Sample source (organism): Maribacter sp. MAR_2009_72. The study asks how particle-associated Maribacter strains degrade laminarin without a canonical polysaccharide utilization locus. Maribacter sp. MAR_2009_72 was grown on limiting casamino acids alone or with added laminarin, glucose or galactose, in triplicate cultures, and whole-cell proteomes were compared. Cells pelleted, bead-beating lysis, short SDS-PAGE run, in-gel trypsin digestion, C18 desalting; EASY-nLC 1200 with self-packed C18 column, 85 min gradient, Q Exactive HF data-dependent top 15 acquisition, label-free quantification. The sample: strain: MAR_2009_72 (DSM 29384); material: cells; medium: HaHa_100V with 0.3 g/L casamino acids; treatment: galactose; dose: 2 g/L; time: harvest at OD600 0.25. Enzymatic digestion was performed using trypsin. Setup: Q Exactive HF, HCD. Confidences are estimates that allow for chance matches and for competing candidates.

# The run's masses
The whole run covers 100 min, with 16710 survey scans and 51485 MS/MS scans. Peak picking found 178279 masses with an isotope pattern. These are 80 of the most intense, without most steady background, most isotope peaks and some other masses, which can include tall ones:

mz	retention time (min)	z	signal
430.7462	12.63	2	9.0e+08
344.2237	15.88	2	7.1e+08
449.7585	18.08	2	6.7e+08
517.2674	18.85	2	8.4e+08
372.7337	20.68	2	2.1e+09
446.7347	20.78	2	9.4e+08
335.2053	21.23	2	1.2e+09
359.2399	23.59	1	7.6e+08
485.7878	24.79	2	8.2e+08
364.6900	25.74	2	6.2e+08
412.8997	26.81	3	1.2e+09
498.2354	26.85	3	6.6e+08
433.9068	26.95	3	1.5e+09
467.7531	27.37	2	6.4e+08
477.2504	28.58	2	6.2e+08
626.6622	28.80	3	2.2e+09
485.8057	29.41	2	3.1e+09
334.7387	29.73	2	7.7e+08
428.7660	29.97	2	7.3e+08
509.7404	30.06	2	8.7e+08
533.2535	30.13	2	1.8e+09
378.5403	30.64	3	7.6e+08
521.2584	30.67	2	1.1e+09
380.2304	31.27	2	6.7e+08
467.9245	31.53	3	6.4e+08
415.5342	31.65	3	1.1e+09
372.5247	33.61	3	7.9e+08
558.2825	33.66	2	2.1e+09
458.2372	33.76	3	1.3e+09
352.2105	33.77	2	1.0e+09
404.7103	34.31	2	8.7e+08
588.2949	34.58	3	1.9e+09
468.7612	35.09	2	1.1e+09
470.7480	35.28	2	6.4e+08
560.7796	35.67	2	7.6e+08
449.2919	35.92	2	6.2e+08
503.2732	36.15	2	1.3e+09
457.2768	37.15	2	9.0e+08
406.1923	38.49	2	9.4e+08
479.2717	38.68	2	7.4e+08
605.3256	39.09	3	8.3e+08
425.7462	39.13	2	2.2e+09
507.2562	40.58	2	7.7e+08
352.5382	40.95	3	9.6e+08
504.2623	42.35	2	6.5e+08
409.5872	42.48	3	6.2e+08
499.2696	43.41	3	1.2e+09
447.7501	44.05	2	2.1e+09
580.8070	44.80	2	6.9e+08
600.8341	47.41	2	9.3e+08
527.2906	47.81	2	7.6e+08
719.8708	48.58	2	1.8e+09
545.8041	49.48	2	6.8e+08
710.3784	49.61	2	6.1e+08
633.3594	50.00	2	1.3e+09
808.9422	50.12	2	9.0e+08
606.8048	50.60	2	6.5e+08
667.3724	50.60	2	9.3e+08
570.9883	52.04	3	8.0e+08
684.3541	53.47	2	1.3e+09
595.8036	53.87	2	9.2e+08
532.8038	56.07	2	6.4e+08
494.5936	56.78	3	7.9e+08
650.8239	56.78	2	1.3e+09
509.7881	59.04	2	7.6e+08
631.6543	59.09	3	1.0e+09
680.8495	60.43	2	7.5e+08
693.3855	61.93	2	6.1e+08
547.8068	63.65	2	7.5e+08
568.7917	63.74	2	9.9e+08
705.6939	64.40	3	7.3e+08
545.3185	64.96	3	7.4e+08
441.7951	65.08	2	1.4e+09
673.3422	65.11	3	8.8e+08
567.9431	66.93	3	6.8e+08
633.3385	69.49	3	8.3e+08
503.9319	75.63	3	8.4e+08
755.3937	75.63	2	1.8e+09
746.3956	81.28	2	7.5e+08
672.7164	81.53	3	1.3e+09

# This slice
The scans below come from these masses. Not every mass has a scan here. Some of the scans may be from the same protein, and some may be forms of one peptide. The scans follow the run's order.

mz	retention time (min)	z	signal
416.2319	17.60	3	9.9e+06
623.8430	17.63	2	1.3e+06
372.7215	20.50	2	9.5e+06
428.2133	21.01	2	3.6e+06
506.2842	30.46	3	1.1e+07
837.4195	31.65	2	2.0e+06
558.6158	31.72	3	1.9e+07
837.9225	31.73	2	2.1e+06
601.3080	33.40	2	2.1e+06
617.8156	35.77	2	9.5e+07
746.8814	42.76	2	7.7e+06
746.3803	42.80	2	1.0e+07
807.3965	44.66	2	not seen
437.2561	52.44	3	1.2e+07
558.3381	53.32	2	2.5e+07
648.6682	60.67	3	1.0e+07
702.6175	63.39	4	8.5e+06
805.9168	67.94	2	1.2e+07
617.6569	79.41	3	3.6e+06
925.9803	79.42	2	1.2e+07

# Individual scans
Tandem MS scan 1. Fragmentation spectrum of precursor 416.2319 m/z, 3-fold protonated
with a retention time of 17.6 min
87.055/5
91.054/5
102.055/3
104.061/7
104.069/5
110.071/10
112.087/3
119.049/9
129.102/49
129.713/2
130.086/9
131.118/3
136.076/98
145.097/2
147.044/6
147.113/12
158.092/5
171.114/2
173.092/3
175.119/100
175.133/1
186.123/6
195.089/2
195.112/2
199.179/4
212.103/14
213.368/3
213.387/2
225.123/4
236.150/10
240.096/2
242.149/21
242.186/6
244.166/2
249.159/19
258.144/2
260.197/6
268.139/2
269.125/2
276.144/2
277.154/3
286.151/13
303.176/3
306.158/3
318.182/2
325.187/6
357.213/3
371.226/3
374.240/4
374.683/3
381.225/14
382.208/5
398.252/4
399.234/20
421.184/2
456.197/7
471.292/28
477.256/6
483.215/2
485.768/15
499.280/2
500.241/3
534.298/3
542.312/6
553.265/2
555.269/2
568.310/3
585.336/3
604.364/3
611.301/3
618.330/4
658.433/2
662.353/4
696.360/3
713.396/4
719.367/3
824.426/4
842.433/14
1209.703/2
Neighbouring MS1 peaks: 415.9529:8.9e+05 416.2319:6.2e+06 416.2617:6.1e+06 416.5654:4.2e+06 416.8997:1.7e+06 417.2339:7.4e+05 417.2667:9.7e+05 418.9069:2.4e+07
Peak annotations: 147.113 [y1], 260.197 [y2], 374.240 [y3], 471.292 [y4], 236.150 [y4 2+], 585.336 [y5], 713.396 [y6], 842.433 [y7], 485.768 [y8 2+], 542.312 [y9 2+], 277.154 [b2], 534.298 [b4], 662.353 [b5], 129.102 [y1-H2O], 130.086 [y1-NH3], 242.186 [y2-H2O], 357.213 [y3-NH3], 568.310 [y5-NH3], 696.360 [y6-NH3], 824.426 [y7-H2O], 477.256 [y8-NH3 2+], 249.159 [a2], 325.187 [internal PNI], 371.226 [internal LKE], 87.055 [imm. N], 102.055 [imm. E], 136.076 [imm. Y]
Suggested sequence: YLKEQNPNIK
Confidence in the match: very strong, 99%
Source protein: Cystathionine beta-synthase (SAMN05192545_1474, A0ABY0UD66, Maribacter dokdonensis)

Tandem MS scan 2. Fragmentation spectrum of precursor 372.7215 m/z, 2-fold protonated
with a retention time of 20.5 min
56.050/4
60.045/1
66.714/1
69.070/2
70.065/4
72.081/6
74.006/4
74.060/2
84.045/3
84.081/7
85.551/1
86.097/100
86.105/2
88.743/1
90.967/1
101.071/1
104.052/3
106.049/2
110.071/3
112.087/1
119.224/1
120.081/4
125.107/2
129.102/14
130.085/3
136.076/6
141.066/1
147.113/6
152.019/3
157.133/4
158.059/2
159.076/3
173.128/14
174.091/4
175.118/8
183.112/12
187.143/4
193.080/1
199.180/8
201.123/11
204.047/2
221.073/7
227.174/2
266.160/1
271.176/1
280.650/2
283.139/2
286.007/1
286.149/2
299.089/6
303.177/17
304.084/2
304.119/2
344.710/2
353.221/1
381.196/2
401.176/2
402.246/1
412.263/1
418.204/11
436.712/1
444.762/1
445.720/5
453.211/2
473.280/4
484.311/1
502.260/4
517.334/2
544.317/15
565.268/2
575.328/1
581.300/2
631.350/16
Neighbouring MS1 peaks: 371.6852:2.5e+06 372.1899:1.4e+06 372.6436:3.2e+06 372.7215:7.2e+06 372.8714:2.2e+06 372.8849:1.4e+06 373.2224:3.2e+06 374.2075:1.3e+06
Peak annotations: 175.118 [y1], 402.246 [y3], 473.280 [y4], 544.317 [y5], 631.350 [y6], 201.123 [b2], 271.176 [y2-NH3], 183.112 [b2-H2O], 173.128 [a2], 141.066 [internal SA-H2O], 159.076 [internal SA], 60.045 [imm. S], 86.097 [imm. L/I], 112.087 [imm. R-NH3]
Suggested sequence: ISAANLR
Confidence in the match: moderate, 70%
Alternative assignments: ISAANIR (very weak, 30%)
Source protein: Cell wall-associated hydrolase, NlpC family (SAMN05192545_3428, A0ABY0UXH2, Maribacter dokdonensis)

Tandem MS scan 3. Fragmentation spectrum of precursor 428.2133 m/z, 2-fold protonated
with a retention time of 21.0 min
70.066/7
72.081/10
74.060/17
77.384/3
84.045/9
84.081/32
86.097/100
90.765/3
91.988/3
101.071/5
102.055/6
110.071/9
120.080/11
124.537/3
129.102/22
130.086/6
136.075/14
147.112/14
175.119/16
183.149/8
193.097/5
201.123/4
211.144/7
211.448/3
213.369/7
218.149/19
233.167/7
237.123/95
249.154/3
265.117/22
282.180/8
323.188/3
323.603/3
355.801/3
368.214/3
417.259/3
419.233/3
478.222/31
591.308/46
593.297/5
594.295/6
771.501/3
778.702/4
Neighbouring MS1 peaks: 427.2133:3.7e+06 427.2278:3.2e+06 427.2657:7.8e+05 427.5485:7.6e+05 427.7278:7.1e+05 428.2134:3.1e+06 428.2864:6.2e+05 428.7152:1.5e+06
Peak annotations: 175.119 [y1], 478.222 [y4], 591.308 [y5], 265.117 [b2], 74.060 [a1], 237.123 [a2], 201.123 [internal IS], 86.097 [imm. L/I], 136.075 [imm. Y]
Suggested sequence: TYISTDR
Confidence in the match: very weak, 30%
Alternative assignments: other (moderate, 70%)

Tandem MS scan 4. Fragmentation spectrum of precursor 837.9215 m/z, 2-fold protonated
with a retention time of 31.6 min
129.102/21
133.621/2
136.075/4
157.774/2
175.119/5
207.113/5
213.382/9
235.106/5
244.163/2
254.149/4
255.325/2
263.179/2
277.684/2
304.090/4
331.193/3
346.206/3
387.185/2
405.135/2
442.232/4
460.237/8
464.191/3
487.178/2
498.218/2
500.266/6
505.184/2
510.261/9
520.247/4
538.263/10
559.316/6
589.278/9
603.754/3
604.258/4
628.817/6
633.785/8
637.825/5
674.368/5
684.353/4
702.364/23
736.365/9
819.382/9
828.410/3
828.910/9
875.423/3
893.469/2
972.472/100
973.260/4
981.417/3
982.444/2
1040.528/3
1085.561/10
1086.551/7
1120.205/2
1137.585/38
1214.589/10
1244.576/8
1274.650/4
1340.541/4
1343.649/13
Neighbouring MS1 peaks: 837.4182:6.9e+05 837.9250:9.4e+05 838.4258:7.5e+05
Peak annotations: 175.119 [y1], 559.316 [y5], 875.423 [y8], 972.472 [y9], 1085.561 [y10], 1214.589 [y11], 1343.649 [y12], 736.365 [y13 2+], 331.193 [b3], 460.237 [b4], 589.278 [b5], 702.364 [b6], 1244.576 [b11], 442.232 [b4-H2O], 684.353 [b6-H2O], 674.368 [a6], 828.410 [prec-H2O 2+], 828.910 [prec-NH3 2+], 387.185 [internal KEE], 500.266 [internal KEEI]
Suggested sequence: TTKEEIPNSDELAAR with an M+1 precursor
Confidence in the match: very strong, 99%
Source protein: Protein translocase subunit SecA (secA, A0A1H4PLU9, Maribacter dokdonensis)

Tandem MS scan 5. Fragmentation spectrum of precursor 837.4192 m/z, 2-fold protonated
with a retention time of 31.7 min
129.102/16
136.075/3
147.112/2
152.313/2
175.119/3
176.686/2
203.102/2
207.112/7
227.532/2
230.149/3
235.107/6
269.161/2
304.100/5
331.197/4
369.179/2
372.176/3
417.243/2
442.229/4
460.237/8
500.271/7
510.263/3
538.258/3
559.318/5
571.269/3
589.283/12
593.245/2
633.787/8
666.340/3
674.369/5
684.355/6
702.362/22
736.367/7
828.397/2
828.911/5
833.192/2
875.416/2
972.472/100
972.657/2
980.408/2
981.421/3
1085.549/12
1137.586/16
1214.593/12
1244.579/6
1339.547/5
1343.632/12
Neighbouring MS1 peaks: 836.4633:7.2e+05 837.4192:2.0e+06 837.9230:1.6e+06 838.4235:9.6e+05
Peak annotations: 175.119 [y1], 559.318 [y5], 875.416 [y8], 972.472 [y9], 1085.549 [y10], 1214.593 [y11], 1343.632 [y12], 736.367 [y13 2+], 203.102 [b2], 331.197 [b3], 460.237 [b4], 589.283 [b5], 702.362 [b6], 442.229 [b4-H2O], 571.269 [b5-H2O], 684.355 [b6-H2O], 674.369 [a6], 828.911 [prec-NH3 2+], 230.149 [internal TK], 372.176 [internal EEI], 500.271 [internal KEEI]
Suggested sequence: TTKEEIPNSDELAAR
Confidence in the match: very strong, 99%
Source protein: Protein translocase subunit SecA (secA, A0A1H4PLU9, Maribacter dokdonensis)

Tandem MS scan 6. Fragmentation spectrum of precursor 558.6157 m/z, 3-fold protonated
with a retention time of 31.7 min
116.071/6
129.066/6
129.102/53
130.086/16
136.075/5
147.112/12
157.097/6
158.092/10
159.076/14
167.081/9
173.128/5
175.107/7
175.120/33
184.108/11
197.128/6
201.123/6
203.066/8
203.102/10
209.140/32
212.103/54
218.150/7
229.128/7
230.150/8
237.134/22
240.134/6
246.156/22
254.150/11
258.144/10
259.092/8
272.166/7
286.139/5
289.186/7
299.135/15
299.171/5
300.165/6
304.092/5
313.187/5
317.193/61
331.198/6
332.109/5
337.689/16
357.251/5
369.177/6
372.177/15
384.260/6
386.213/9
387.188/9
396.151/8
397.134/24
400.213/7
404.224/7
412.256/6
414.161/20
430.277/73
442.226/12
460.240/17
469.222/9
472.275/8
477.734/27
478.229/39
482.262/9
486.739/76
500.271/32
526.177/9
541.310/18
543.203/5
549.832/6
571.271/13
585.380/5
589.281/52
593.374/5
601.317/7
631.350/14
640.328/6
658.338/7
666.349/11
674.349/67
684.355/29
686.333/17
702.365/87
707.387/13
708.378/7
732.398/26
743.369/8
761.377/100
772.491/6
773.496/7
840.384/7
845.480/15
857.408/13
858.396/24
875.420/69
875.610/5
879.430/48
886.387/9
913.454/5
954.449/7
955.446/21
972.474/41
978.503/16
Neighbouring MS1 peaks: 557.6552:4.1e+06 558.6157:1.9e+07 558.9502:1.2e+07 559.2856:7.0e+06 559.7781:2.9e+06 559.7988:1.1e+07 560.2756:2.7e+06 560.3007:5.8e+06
The same neutral mass as scan 5, in a different charge state and at about the same time. Shared peaks include that scan's b2, b3, b4, b5, b6, y1, y8 and y9.
Peak annotations: 175.120 [y1], 246.156 [y2], 317.193 [y3], 430.277 [y4], 674.349 [y6], 761.377 [y7], 875.420 [y8], 972.474 [y9], 486.739 [y9 2+], 203.102 [b2], 331.198 [b3], 460.240 [b4], 589.281 [b5], 702.365 [b6], 400.213 [b7 2+], 913.454 [b8], 158.092 [y1-NH3], 229.128 [y2-NH3], 300.165 [y3-NH3], 541.310 [y5-H2O], 743.369 [y7-H2O], 857.408 [y8-H2O], 858.396 [y8-NH3], 955.446 [y9-NH3], 477.734 [y9-H2O 2+], 478.229 [y9-NH3 2+], 313.187 [b3-H2O], 157.097 [b3-H2O 2+], 442.226 [b4-H2O], 571.271 [b5-H2O], 286.139 [b5-H2O 2+], 684.355 [b6-H2O], 175.107 [a2], 184.108 [internal PN-CO], 203.066 [internal SD], 212.103 [internal PN], 230.150 [internal TK], 240.134 [internal KE-H2O], 258.144 [internal KE], 259.092 [internal EE], 299.135 [internal PNS], 332.109 [internal SDE], 369.177 [internal KEE-H2O], 372.177 [internal EEI], 387.188 [internal KEE], 414.161 [internal PNSD], 500.271 [internal KEEI], 543.203 [internal PNSDE]
Suggested sequence: TTKEEIPNSDELAAR
Confidence in the match: very strong, 99%
Source protein: Protein translocase subunit SecA (secA, A0A1H4PLU9, Maribacter dokdonensis)

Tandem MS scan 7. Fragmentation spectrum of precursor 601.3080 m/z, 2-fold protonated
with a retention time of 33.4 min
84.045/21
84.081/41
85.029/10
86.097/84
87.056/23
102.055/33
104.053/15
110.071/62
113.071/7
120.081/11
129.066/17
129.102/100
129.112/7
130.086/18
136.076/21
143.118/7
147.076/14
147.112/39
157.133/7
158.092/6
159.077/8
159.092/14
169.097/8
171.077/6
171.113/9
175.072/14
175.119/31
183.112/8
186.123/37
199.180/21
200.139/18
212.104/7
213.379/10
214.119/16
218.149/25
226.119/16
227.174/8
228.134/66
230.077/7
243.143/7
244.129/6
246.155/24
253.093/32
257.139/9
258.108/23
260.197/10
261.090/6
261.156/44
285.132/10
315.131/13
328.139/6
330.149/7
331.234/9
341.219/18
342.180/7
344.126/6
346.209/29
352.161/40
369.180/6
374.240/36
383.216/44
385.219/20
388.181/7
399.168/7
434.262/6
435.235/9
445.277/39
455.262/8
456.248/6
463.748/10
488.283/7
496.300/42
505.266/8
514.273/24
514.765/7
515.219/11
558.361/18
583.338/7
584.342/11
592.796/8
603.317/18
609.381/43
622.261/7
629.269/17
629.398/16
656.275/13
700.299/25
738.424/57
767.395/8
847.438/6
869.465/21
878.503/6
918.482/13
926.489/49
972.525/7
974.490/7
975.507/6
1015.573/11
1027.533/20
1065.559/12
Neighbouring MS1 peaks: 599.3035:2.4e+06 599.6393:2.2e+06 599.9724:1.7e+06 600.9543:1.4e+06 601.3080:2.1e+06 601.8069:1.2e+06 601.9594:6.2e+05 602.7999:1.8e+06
Peak annotations: 175.119 [y1], 246.155 [y2], 383.216 [y3], 496.300 [y4], 609.381 [y5], 738.424 [y6], 869.465 [y7], 435.235 [y7 2+], 926.489 [y8], 463.748 [y8 2+], 1027.533 [y9], 514.273 [y9 2+], 175.072 [b2], 158.092 [y1-NH3], 505.266 [y9-H2O 2+], 258.108 [b3-H2O], 315.131 [b4-H2O], 147.076 [a2], 592.796 [prec-NH3 2+], 84.045 [imm. E-H2O], 86.097 [imm. L/I], 102.055 [imm. E], 104.053 [imm. M], 110.071 [imm. H], 129.112 [imm. R]
Suggested sequence: SSTGMELLHAR
Confidence in the match: very strong, 99%

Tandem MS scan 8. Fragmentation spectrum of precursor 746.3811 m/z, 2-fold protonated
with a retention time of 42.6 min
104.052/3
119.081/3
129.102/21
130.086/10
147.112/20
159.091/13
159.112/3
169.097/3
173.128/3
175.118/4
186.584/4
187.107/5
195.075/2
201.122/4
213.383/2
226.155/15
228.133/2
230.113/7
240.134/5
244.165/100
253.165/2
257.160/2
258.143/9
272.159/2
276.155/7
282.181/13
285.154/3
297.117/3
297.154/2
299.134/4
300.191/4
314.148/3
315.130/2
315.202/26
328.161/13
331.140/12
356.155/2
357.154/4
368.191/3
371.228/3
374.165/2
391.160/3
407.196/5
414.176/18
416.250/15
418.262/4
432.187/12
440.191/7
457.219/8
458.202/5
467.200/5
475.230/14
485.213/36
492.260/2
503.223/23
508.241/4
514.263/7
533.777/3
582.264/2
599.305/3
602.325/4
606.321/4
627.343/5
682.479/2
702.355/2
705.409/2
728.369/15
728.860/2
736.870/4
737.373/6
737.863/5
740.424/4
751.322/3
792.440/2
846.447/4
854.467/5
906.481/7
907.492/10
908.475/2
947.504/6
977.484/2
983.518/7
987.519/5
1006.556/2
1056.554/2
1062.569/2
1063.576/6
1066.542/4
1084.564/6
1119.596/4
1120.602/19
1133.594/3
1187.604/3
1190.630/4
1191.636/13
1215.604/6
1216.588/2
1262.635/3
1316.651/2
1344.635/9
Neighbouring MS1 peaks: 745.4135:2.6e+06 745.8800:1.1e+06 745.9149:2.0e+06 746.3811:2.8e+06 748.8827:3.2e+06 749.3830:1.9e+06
Peak annotations: 147.112 [y1], 276.155 [y2], 407.196 [y3], 508.241 [y4], 751.322 [y6], 977.484 [y8], 514.263 [b4], 627.343 [b5], 740.424 [b6], 854.467 [b7], 983.518 [b8], 492.260 [b8 2+], 1084.564 [b9], 1215.604 [b10], 1344.635 [b11], 129.102 [y1-H2O], 130.086 [y1-NH3], 258.143 [y2-H2O], 253.165 [b2-NH3], 1066.542 [b9-H2O], 533.777 [b9-H2O 2+], 599.305 [b10-H2O 2+], 1187.604 [a10], 1316.651 [a11], 736.870 [prec-H2O 2+], 737.373 [prec-NH3 2+], 104.052 [imm. M]
Suggested sequence: LREDILNETMEK with an M+1 precursor
Confidence in the match: strong, 90%
Source protein: a variant or close relative of Uncharacterized protein (SAMN05192540_2760, A0A1H4R4H2, Maribacter dokdonensis)

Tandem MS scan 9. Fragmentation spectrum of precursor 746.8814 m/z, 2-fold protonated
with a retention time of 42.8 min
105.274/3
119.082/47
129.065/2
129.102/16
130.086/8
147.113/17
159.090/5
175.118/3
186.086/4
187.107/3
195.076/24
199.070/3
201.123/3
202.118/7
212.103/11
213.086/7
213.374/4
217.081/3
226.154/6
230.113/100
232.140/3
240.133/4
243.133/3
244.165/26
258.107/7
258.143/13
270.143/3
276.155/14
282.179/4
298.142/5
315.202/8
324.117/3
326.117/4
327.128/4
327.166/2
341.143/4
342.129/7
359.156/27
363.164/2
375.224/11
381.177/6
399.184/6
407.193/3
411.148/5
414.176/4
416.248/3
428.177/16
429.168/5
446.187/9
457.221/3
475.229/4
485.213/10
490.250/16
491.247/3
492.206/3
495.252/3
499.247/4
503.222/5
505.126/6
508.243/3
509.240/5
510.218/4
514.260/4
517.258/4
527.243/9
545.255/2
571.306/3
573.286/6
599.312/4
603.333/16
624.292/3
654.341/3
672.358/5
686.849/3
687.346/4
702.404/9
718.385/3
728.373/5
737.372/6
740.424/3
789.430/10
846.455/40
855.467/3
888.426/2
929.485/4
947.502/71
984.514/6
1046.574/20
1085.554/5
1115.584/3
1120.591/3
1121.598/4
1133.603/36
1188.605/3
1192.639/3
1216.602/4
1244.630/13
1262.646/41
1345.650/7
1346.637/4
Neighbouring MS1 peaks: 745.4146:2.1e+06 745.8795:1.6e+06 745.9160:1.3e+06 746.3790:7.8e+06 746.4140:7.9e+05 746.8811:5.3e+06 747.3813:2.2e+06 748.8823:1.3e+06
Peak annotations: 147.113 [y1], 276.155 [y2], 375.224 [y3], 490.250 [y4], 603.333 [y5], 702.404 [y6], 789.430 [y7], 846.455 [y8], 947.502 [y9], 1046.574 [y10], 1133.603 [y11], 1262.646 [y12], 230.113 [b2], 359.156 [b3], 446.187 [b4], 545.255 [b5], 1216.602 [b12], 1345.650 [b13], 129.102 [y1-H2O], 130.086 [y1-NH3], 258.143 [y2-H2O], 929.485 [y9-H2O], 1115.584 [y11-H2O], 1244.630 [y12-H2O], 686.849 [y13-H2O 2+], 687.346 [y13-NH3 2+], 212.103 [b2-H2O], 213.086 [b2-NH3], 341.143 [b3-H2O], 342.129 [b3-NH3], 428.177 [b4-H2O], 527.243 [b5-H2O], 202.118 [a2], 517.258 [a5], 1188.605 [a12], 737.372 [prec-H2O 2+], 187.107 [internal SV], 199.070 [internal ES-H2O], 201.123 [internal VT], 217.081 [internal ES], 258.107 [internal QE]
Suggested sequence: TQESVTGSVLDVEK with an M+1 precursor
Confidence in the match: very strong, 99%

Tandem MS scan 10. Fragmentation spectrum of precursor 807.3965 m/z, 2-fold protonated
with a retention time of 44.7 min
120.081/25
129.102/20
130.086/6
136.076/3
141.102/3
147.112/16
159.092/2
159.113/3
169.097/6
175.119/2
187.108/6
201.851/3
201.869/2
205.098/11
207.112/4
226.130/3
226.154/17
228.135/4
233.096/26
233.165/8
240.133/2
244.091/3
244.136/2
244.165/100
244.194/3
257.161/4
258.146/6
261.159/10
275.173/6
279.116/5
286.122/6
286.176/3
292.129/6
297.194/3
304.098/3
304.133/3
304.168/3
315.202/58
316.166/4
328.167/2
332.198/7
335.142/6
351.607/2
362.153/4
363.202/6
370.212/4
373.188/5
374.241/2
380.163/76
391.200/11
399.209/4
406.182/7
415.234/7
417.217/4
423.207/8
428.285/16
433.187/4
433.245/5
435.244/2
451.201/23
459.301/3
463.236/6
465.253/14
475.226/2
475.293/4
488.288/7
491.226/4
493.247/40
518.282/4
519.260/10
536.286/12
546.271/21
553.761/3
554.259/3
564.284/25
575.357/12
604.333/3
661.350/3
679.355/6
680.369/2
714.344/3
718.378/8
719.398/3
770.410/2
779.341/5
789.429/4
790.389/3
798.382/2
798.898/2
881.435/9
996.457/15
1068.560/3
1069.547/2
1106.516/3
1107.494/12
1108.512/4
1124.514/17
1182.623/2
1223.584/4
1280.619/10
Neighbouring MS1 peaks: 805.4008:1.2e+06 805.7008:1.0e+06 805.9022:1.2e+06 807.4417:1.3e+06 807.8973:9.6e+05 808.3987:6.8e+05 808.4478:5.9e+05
Peak annotations: 147.112 [y1], 275.173 [y2], 374.241 [y3], 475.293 [y4], 604.333 [y5], 718.378 [y6], 881.435 [y7], 996.457 [y8], 1124.514 [y9], 1223.584 [y10], 1280.619 [y11], 714.344 [y12 2+], 187.108 [b2], 391.200 [b4], 129.102 [y1-H2O], 130.086 [y1-NH3], 257.161 [y2-H2O], 258.146 [y2-NH3], 1106.516 [y9-H2O], 1107.494 [y9-NH3], 553.761 [y9-H2O 2+], 554.259 [y9-NH3 2+], 169.097 [b2-H2O], 316.166 [b3-H2O], 373.188 [b4-H2O], 159.113 [a2], 363.202 [a4], 798.382 [prec-H2O 2+], 292.129 [internal SFG], 304.168 [internal FGV], 120.081 [imm. F], 136.076 [imm. Y]
Suggested sequence: VSFGVQDYNETVQK
Confidence in the match: very strong, 99%
Source protein: Coproporphyrinogen-III oxidase (hemN, A0A223V329, Maribacter cobaltidurans)

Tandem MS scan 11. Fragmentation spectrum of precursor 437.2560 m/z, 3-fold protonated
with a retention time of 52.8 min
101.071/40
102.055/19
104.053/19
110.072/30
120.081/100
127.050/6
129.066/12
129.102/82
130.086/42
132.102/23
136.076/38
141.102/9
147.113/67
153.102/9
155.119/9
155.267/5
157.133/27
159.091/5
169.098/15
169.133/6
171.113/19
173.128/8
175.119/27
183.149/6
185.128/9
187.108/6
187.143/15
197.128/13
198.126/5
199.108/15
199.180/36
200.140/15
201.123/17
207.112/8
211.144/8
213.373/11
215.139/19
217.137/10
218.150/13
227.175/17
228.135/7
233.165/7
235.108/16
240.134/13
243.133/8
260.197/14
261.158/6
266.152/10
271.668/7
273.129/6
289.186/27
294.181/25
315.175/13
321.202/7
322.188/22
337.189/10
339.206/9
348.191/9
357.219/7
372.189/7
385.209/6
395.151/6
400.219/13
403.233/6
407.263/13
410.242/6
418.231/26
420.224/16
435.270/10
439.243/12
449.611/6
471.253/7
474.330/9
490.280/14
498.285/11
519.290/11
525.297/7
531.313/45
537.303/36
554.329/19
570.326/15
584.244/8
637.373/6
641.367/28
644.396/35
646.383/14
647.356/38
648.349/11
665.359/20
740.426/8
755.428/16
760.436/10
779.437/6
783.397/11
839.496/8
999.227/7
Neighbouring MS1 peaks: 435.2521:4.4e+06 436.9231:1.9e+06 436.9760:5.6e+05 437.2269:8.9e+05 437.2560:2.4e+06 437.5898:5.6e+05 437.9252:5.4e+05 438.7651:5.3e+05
Peak annotations: 147.113 [y1], 294.181 [y2], 407.263 [y3], 554.329 [y4], 641.367 [y5], 740.426 [y6], 839.496 [y7], 471.253 [b4], 570.326 [b5], 129.102 [y1-H2O], 130.086 [y1-NH3], 537.303 [y4-NH3], 348.191 [internal SFL], 372.189 [internal NKE], 102.055 [imm. E], 120.081 [imm. F]
Suggested sequence: VNKEVVSFLFK
Confidence in the match: very strong, 98%
Source protein: Protein translocase subunit SecA (secA, A0A1H4PLU9, Maribacter dokdonensis)
Likely also present: TPPAAVQLLEAAK (3+), giving 199.108 [b2], 218.150 [y2], 289.186 [y3], 418.231 [y4], 531.313 [y5], 644.396 [y6], 665.359 [b7]

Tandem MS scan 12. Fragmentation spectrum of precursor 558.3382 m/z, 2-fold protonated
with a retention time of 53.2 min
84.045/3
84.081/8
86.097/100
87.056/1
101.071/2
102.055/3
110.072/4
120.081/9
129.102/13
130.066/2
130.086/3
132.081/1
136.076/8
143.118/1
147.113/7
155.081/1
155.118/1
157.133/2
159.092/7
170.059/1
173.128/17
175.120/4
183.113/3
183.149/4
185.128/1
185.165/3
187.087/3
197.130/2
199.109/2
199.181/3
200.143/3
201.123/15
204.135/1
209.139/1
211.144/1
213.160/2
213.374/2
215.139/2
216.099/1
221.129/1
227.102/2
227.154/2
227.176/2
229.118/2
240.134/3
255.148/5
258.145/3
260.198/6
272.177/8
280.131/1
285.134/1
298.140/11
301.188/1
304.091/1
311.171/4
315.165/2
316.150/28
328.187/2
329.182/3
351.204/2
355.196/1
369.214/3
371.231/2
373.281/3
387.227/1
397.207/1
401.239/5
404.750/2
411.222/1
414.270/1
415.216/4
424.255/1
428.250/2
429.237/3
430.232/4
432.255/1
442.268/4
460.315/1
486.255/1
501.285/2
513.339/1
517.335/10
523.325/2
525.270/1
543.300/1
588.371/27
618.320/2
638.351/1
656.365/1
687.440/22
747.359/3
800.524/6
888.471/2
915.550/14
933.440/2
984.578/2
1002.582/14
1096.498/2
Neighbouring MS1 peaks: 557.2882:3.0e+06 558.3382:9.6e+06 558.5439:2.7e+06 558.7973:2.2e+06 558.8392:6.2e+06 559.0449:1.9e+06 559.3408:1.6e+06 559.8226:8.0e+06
Peak annotations: 147.113 [y1], 260.198 [y2], 373.281 [y3], 460.315 [y4], 517.335 [y5], 588.371 [y6], 687.440 [y7], 800.524 [y8], 915.550 [y9], 1002.582 [y10], 201.123 [b2], 316.150 [b3], 429.237 [b4], 656.365 [b7], 129.102 [y1-H2O], 130.086 [y1-NH3], 984.578 [y10-H2O], 183.113 [b2-H2O], 298.140 [b3-H2O], 411.222 [b4-H2O], 638.351 [b7-H2O], 173.128 [a2], 401.239 [a4], 185.165 [internal IV-CO], 199.181 [internal IL-CO], 213.160 [internal IV], 216.099 [internal AGS], 227.176 [internal IL], 229.118 [internal DI], 240.134 [internal GSI-H2O], 258.145 [internal GSI], 315.165 [internal VAGS], 328.187 [internal DIV], 329.182 [internal AGSI], 371.231 [internal GSIL], 415.216 [internal SDIV], 84.081 [imm. K-NH3], 86.097 [imm. L/I]
Suggested sequence: ISDIVAGSILK
Confidence in the match: weak, 50%
Alternative assignments: ISDLVAGSLLK (weak, 50%)
Source protein: Cell wall-associated hydrolase, NlpC family (SAMN05192545_3428, A0ABY0UXH2, Maribacter dokdonensis)

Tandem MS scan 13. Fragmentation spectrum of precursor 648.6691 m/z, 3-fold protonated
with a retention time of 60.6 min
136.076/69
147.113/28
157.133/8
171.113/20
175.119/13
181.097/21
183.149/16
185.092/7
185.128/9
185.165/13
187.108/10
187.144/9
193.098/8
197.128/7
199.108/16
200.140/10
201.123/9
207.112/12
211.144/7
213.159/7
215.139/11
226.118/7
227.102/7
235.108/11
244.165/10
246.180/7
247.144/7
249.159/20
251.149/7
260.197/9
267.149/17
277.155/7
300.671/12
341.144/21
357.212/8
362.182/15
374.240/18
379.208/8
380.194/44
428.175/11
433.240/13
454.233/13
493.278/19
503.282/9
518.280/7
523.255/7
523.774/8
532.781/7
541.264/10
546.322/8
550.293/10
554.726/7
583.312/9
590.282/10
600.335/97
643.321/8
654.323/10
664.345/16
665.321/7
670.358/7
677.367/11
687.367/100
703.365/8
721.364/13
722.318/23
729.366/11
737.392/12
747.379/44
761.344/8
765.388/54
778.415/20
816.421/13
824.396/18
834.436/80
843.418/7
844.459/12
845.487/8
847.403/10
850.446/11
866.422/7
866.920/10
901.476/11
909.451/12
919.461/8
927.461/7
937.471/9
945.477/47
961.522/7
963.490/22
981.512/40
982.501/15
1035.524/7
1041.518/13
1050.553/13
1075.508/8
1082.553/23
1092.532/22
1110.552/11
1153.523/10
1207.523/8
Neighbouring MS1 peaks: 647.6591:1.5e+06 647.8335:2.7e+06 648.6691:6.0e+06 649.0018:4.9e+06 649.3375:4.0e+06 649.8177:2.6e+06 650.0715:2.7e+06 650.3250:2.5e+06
Peak annotations: 147.113 [y1], 260.197 [y2], 374.240 [y3], 503.282 [y4], 600.335 [y5], 300.671 [y5 2+], 687.367 [y6], 834.436 [y7], 981.512 [y8], 1082.553 [y9], 380.194 [b3], 493.278 [b4], 247.144 [b4 2+], 550.293 [b5], 664.345 [b7], 765.388 [b8], 963.490 [b10], 1110.552 [b11], 721.364 [b14 2+], 357.212 [y3-NH3], 583.312 [y5-NH3], 816.421 [y7-H2O], 532.781 [y9-H2O 2+], 362.182 [b3-H2O], 747.379 [b8-H2O], 945.477 [b10-H2O], 215.139 [a2], 737.392 [a8], 171.113 [internal LG], 181.097 [internal TP-H2O], 185.092 [internal SP], 199.108 [internal TP], 207.112 [internal FS-CO], 227.102 [internal PE], 235.108 [internal FS], 251.149 [internal LH], 341.144 [internal PEN], 428.175 [internal SPEN], 454.233 [internal PENL]
Suggested sequence: ELHLGGGTPTFFSPENLK
Confidence in the match: very strong, 99%
Source protein: Coproporphyrinogen-III oxidase (hemN, A0A223V329, Maribacter cobaltidurans)
Likely also present: KLIDHAIDEMTMITGQK (3+), giving 433.240 [y4], 546.322 [y5], 677.367 [y6], 778.415 [y7], 909.451 [y8], 1153.523 [y10]

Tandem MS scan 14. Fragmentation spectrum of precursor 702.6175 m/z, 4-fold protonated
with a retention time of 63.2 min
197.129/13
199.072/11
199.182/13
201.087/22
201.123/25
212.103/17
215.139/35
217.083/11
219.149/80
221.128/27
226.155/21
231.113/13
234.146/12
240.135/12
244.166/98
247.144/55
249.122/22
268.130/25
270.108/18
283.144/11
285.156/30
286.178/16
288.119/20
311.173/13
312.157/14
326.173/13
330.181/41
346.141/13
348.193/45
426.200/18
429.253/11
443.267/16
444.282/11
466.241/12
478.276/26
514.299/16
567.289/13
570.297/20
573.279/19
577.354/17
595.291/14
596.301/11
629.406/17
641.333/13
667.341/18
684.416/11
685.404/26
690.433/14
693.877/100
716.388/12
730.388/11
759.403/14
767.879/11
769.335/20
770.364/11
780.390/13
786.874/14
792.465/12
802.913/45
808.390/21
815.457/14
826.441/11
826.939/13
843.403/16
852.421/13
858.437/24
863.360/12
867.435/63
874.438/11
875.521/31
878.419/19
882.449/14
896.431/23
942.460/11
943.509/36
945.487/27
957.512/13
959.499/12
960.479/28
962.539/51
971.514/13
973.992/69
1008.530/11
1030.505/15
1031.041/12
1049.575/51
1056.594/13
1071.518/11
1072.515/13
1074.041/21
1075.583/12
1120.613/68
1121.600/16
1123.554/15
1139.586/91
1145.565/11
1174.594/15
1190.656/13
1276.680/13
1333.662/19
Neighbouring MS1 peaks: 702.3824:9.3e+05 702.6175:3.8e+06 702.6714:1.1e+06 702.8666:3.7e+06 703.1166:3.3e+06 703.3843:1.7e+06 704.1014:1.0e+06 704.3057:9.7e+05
Peak annotations: 244.166 [y2], 444.282 [y4], 1139.586 [y11], 570.297 [y11 2+], 1333.662 [y13], 667.341 [y13 2+], 759.403 [y15 2+], 802.913 [y16 2+], 867.435 [y17 2+], 945.487 [y19 2+], 973.992 [y20 2+], 1074.041 [y22 2+], 247.144 [b2], 348.193 [b3], 226.155 [y2-H2O], 858.437 [y17-H2O 2+], 330.181 [b3-H2O], 443.267 [b4-H2O], 514.299 [b5-H2O], 957.512 [b10-H2O], 219.149 [a2], 270.108 [internal AES-H2O], 286.178 [internal TLA], 288.119 [internal AES]
Suggested sequence: VFTLAESLGGVESLAGHPASMTHASIPK
Confidence in the match: strong, 90%
Source protein: Cystathionine gamma-synthase (CJ263_09365, A0A223V4R3, Maribacter cobaltidurans)

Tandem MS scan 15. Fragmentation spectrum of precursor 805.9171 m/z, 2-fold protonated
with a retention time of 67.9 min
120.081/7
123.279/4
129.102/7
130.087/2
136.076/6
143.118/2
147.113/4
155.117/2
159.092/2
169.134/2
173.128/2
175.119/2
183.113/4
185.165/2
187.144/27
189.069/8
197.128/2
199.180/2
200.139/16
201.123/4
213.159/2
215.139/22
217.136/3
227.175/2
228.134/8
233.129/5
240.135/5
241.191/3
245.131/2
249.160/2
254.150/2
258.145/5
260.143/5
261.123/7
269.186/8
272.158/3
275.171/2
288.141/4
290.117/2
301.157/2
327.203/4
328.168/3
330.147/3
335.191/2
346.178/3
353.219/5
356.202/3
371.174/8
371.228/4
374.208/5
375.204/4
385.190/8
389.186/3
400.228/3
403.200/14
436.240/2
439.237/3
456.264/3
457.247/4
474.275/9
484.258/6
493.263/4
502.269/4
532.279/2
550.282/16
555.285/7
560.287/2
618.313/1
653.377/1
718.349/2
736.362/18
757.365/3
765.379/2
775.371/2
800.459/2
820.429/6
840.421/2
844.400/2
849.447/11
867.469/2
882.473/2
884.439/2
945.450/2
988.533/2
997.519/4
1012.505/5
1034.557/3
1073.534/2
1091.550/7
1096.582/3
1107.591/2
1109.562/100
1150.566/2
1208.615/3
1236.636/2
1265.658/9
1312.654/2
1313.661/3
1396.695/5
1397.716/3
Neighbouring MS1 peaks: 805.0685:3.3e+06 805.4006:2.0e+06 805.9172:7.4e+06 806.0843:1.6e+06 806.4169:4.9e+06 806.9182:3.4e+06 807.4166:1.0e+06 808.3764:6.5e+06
Peak annotations: 147.113 [y1], 335.191 [y3], 436.240 [y4], 493.263 [y5], 550.282 [y6], 736.362 [y7], 849.447 [y8], 1012.505 [y9], 1109.562 [y10], 555.285 [y10 2+], 1265.658 [y12], 1396.695 [y13], 215.139 [b2], 346.178 [b3], 403.200 [b4], 502.269 [b5], 129.102 [y1-H2O], 130.087 [y1-NH3], 718.349 [y7-H2O], 1091.550 [y10-H2O], 197.128 [b2-H2O], 328.168 [b3-H2O], 385.190 [b4-H2O], 484.258 [b5-H2O], 187.144 [a2], 375.204 [a4], 474.275 [a5], 189.069 [internal MG], 217.136 [internal LM-CO], 233.129 [internal PY-CO], 245.131 [internal LM], 254.150 [internal GVP], 261.123 [internal PY], 374.208 [internal PYL], 560.287 [internal PYLW], 136.076 [imm. Y], 159.092 [imm. W]
Suggested sequence: TLMGVPYLWGGTSTK
Confidence in the match: very strong, 99%
Source protein: Cell wall-associated hydrolase, NlpC family (SAMN05192545_3428, A0ABY0UXH2, Maribacter dokdonensis)

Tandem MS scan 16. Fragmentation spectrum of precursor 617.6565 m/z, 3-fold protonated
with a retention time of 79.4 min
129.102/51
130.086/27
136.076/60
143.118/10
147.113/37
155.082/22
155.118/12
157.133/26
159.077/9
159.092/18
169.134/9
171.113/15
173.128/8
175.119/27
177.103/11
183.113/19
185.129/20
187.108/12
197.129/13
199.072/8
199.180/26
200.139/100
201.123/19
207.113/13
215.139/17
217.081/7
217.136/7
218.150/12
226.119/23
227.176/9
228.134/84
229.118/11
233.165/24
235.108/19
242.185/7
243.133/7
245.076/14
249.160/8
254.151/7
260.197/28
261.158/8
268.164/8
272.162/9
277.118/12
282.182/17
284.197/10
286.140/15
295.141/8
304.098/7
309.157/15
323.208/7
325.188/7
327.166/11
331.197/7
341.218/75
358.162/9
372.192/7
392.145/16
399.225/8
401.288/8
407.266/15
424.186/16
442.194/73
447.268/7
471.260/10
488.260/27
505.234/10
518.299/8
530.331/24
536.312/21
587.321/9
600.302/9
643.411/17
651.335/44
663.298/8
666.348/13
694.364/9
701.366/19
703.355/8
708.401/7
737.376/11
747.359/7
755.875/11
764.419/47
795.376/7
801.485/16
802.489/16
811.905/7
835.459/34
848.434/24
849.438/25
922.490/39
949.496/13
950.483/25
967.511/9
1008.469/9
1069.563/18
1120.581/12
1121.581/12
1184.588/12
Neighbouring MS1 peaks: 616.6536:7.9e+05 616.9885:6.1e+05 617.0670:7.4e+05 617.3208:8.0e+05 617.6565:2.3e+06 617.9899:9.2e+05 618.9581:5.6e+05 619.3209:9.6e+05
Peak annotations: 147.113 [y1], 260.197 [y2], 407.266 [y3], 536.312 [y4], 651.335 [y5], 764.419 [y6], 835.459 [y7], 922.490 [y8], 1069.563 [y9], 1184.588 [y10], 755.875 [y14 2+], 228.134 [b2], 341.218 [b3], 129.102 [y1-H2O], 130.086 [y1-NH3], 242.185 [y2-H2O], 518.299 [y4-H2O], 747.359 [y14-NH3 2+], 323.208 [b3-H2O], 200.139 [a2], 226.119 [internal PGA], 254.151 [internal SAI-H2O], 268.164 [internal IPG], 272.162 [internal SAI], 327.166 [internal PGAT], 358.162 [internal IDE], 392.145 [internal DEF], 442.194 [internal PGATD], 505.234 [internal IDEF]
Suggested sequence: NLIPGATDFSAIDEFIK
Confidence in the match: very strong, 99%

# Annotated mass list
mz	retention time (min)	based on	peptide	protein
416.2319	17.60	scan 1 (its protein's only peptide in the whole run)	YLKEQNPNIK	Cystathionine beta-synthase (A0ABY0UD66) (rests on one peptide)
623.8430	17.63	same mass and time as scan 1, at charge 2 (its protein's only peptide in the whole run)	YLKEQNPNIK	Cystathionine beta-synthase (A0ABY0UD66) (rests on one peptide)
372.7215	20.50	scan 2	ISAANLR (I or L uncertain)	Cell wall-associated hydrolase, NlpC family (A0ABY0UXH2)
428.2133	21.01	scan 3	TYISTDR (only a guess)	-
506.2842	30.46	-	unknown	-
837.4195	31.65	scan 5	TTKEEIPNSDELAAR	secA
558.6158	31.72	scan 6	TTKEEIPNSDELAAR	secA
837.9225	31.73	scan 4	TTKEEIPNSDELAAR with an M+1 precursor	secA
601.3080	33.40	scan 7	SSTGMELLHAR	-
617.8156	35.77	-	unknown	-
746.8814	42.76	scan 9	TQESVTGSVLDVEK with an M+1 precursor	-
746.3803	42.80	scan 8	LREDILNETMEK with an M+1 precursor	a variant or close relative of Uncharacterized protein (A0A1H4R4H2)
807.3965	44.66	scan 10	VSFGVQDYNETVQK	hemN
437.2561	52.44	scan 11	VNKEVVSFLFK	secA
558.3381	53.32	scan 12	ISDIVAGSILK (I or L uncertain)	Cell wall-associated hydrolase, NlpC family (A0ABY0UXH2)
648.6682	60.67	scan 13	ELHLGGGTPTFFSPENLK	hemN
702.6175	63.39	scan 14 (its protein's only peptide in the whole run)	VFTLAESLGGVESLAGHPASMTHASIPK	Cystathionine gamma-synthase (A0A223V4R3) (rests on one peptide)
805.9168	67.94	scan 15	TLMGVPYLWGGTSTK	Cell wall-associated hydrolase, NlpC family (A0ABY0UXH2)
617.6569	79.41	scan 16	NLIPGATDFSAIDEFIK	-
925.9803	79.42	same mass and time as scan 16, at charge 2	NLIPGATDFSAIDEFIK	-

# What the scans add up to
- Scans 2, 12 and 15: 3 peptides of Cell wall-associated hydrolase, NlpC family (SAMN05192545_3428, A0ABY0UXH2, Maribacter dokdonensis). These scans cover residues 110-116, 198-208 and 257-271 of its 397 residues.
- Scans 4, 5, 6 and 11: 2 peptides of Protein translocase subunit SecA (secA, A0A1H4PLU9, Maribacter dokdonensis). These scans cover residues 1007-1017 and 1042-1056 of its 1119 residues.
- Scans 10 and 13: 2 peptides of Coproporphyrinogen-III oxidase (hemN, A0A223V329, Maribacter cobaltidurans). These scans cover residues 106-123 and 166-179 of its 453 residues.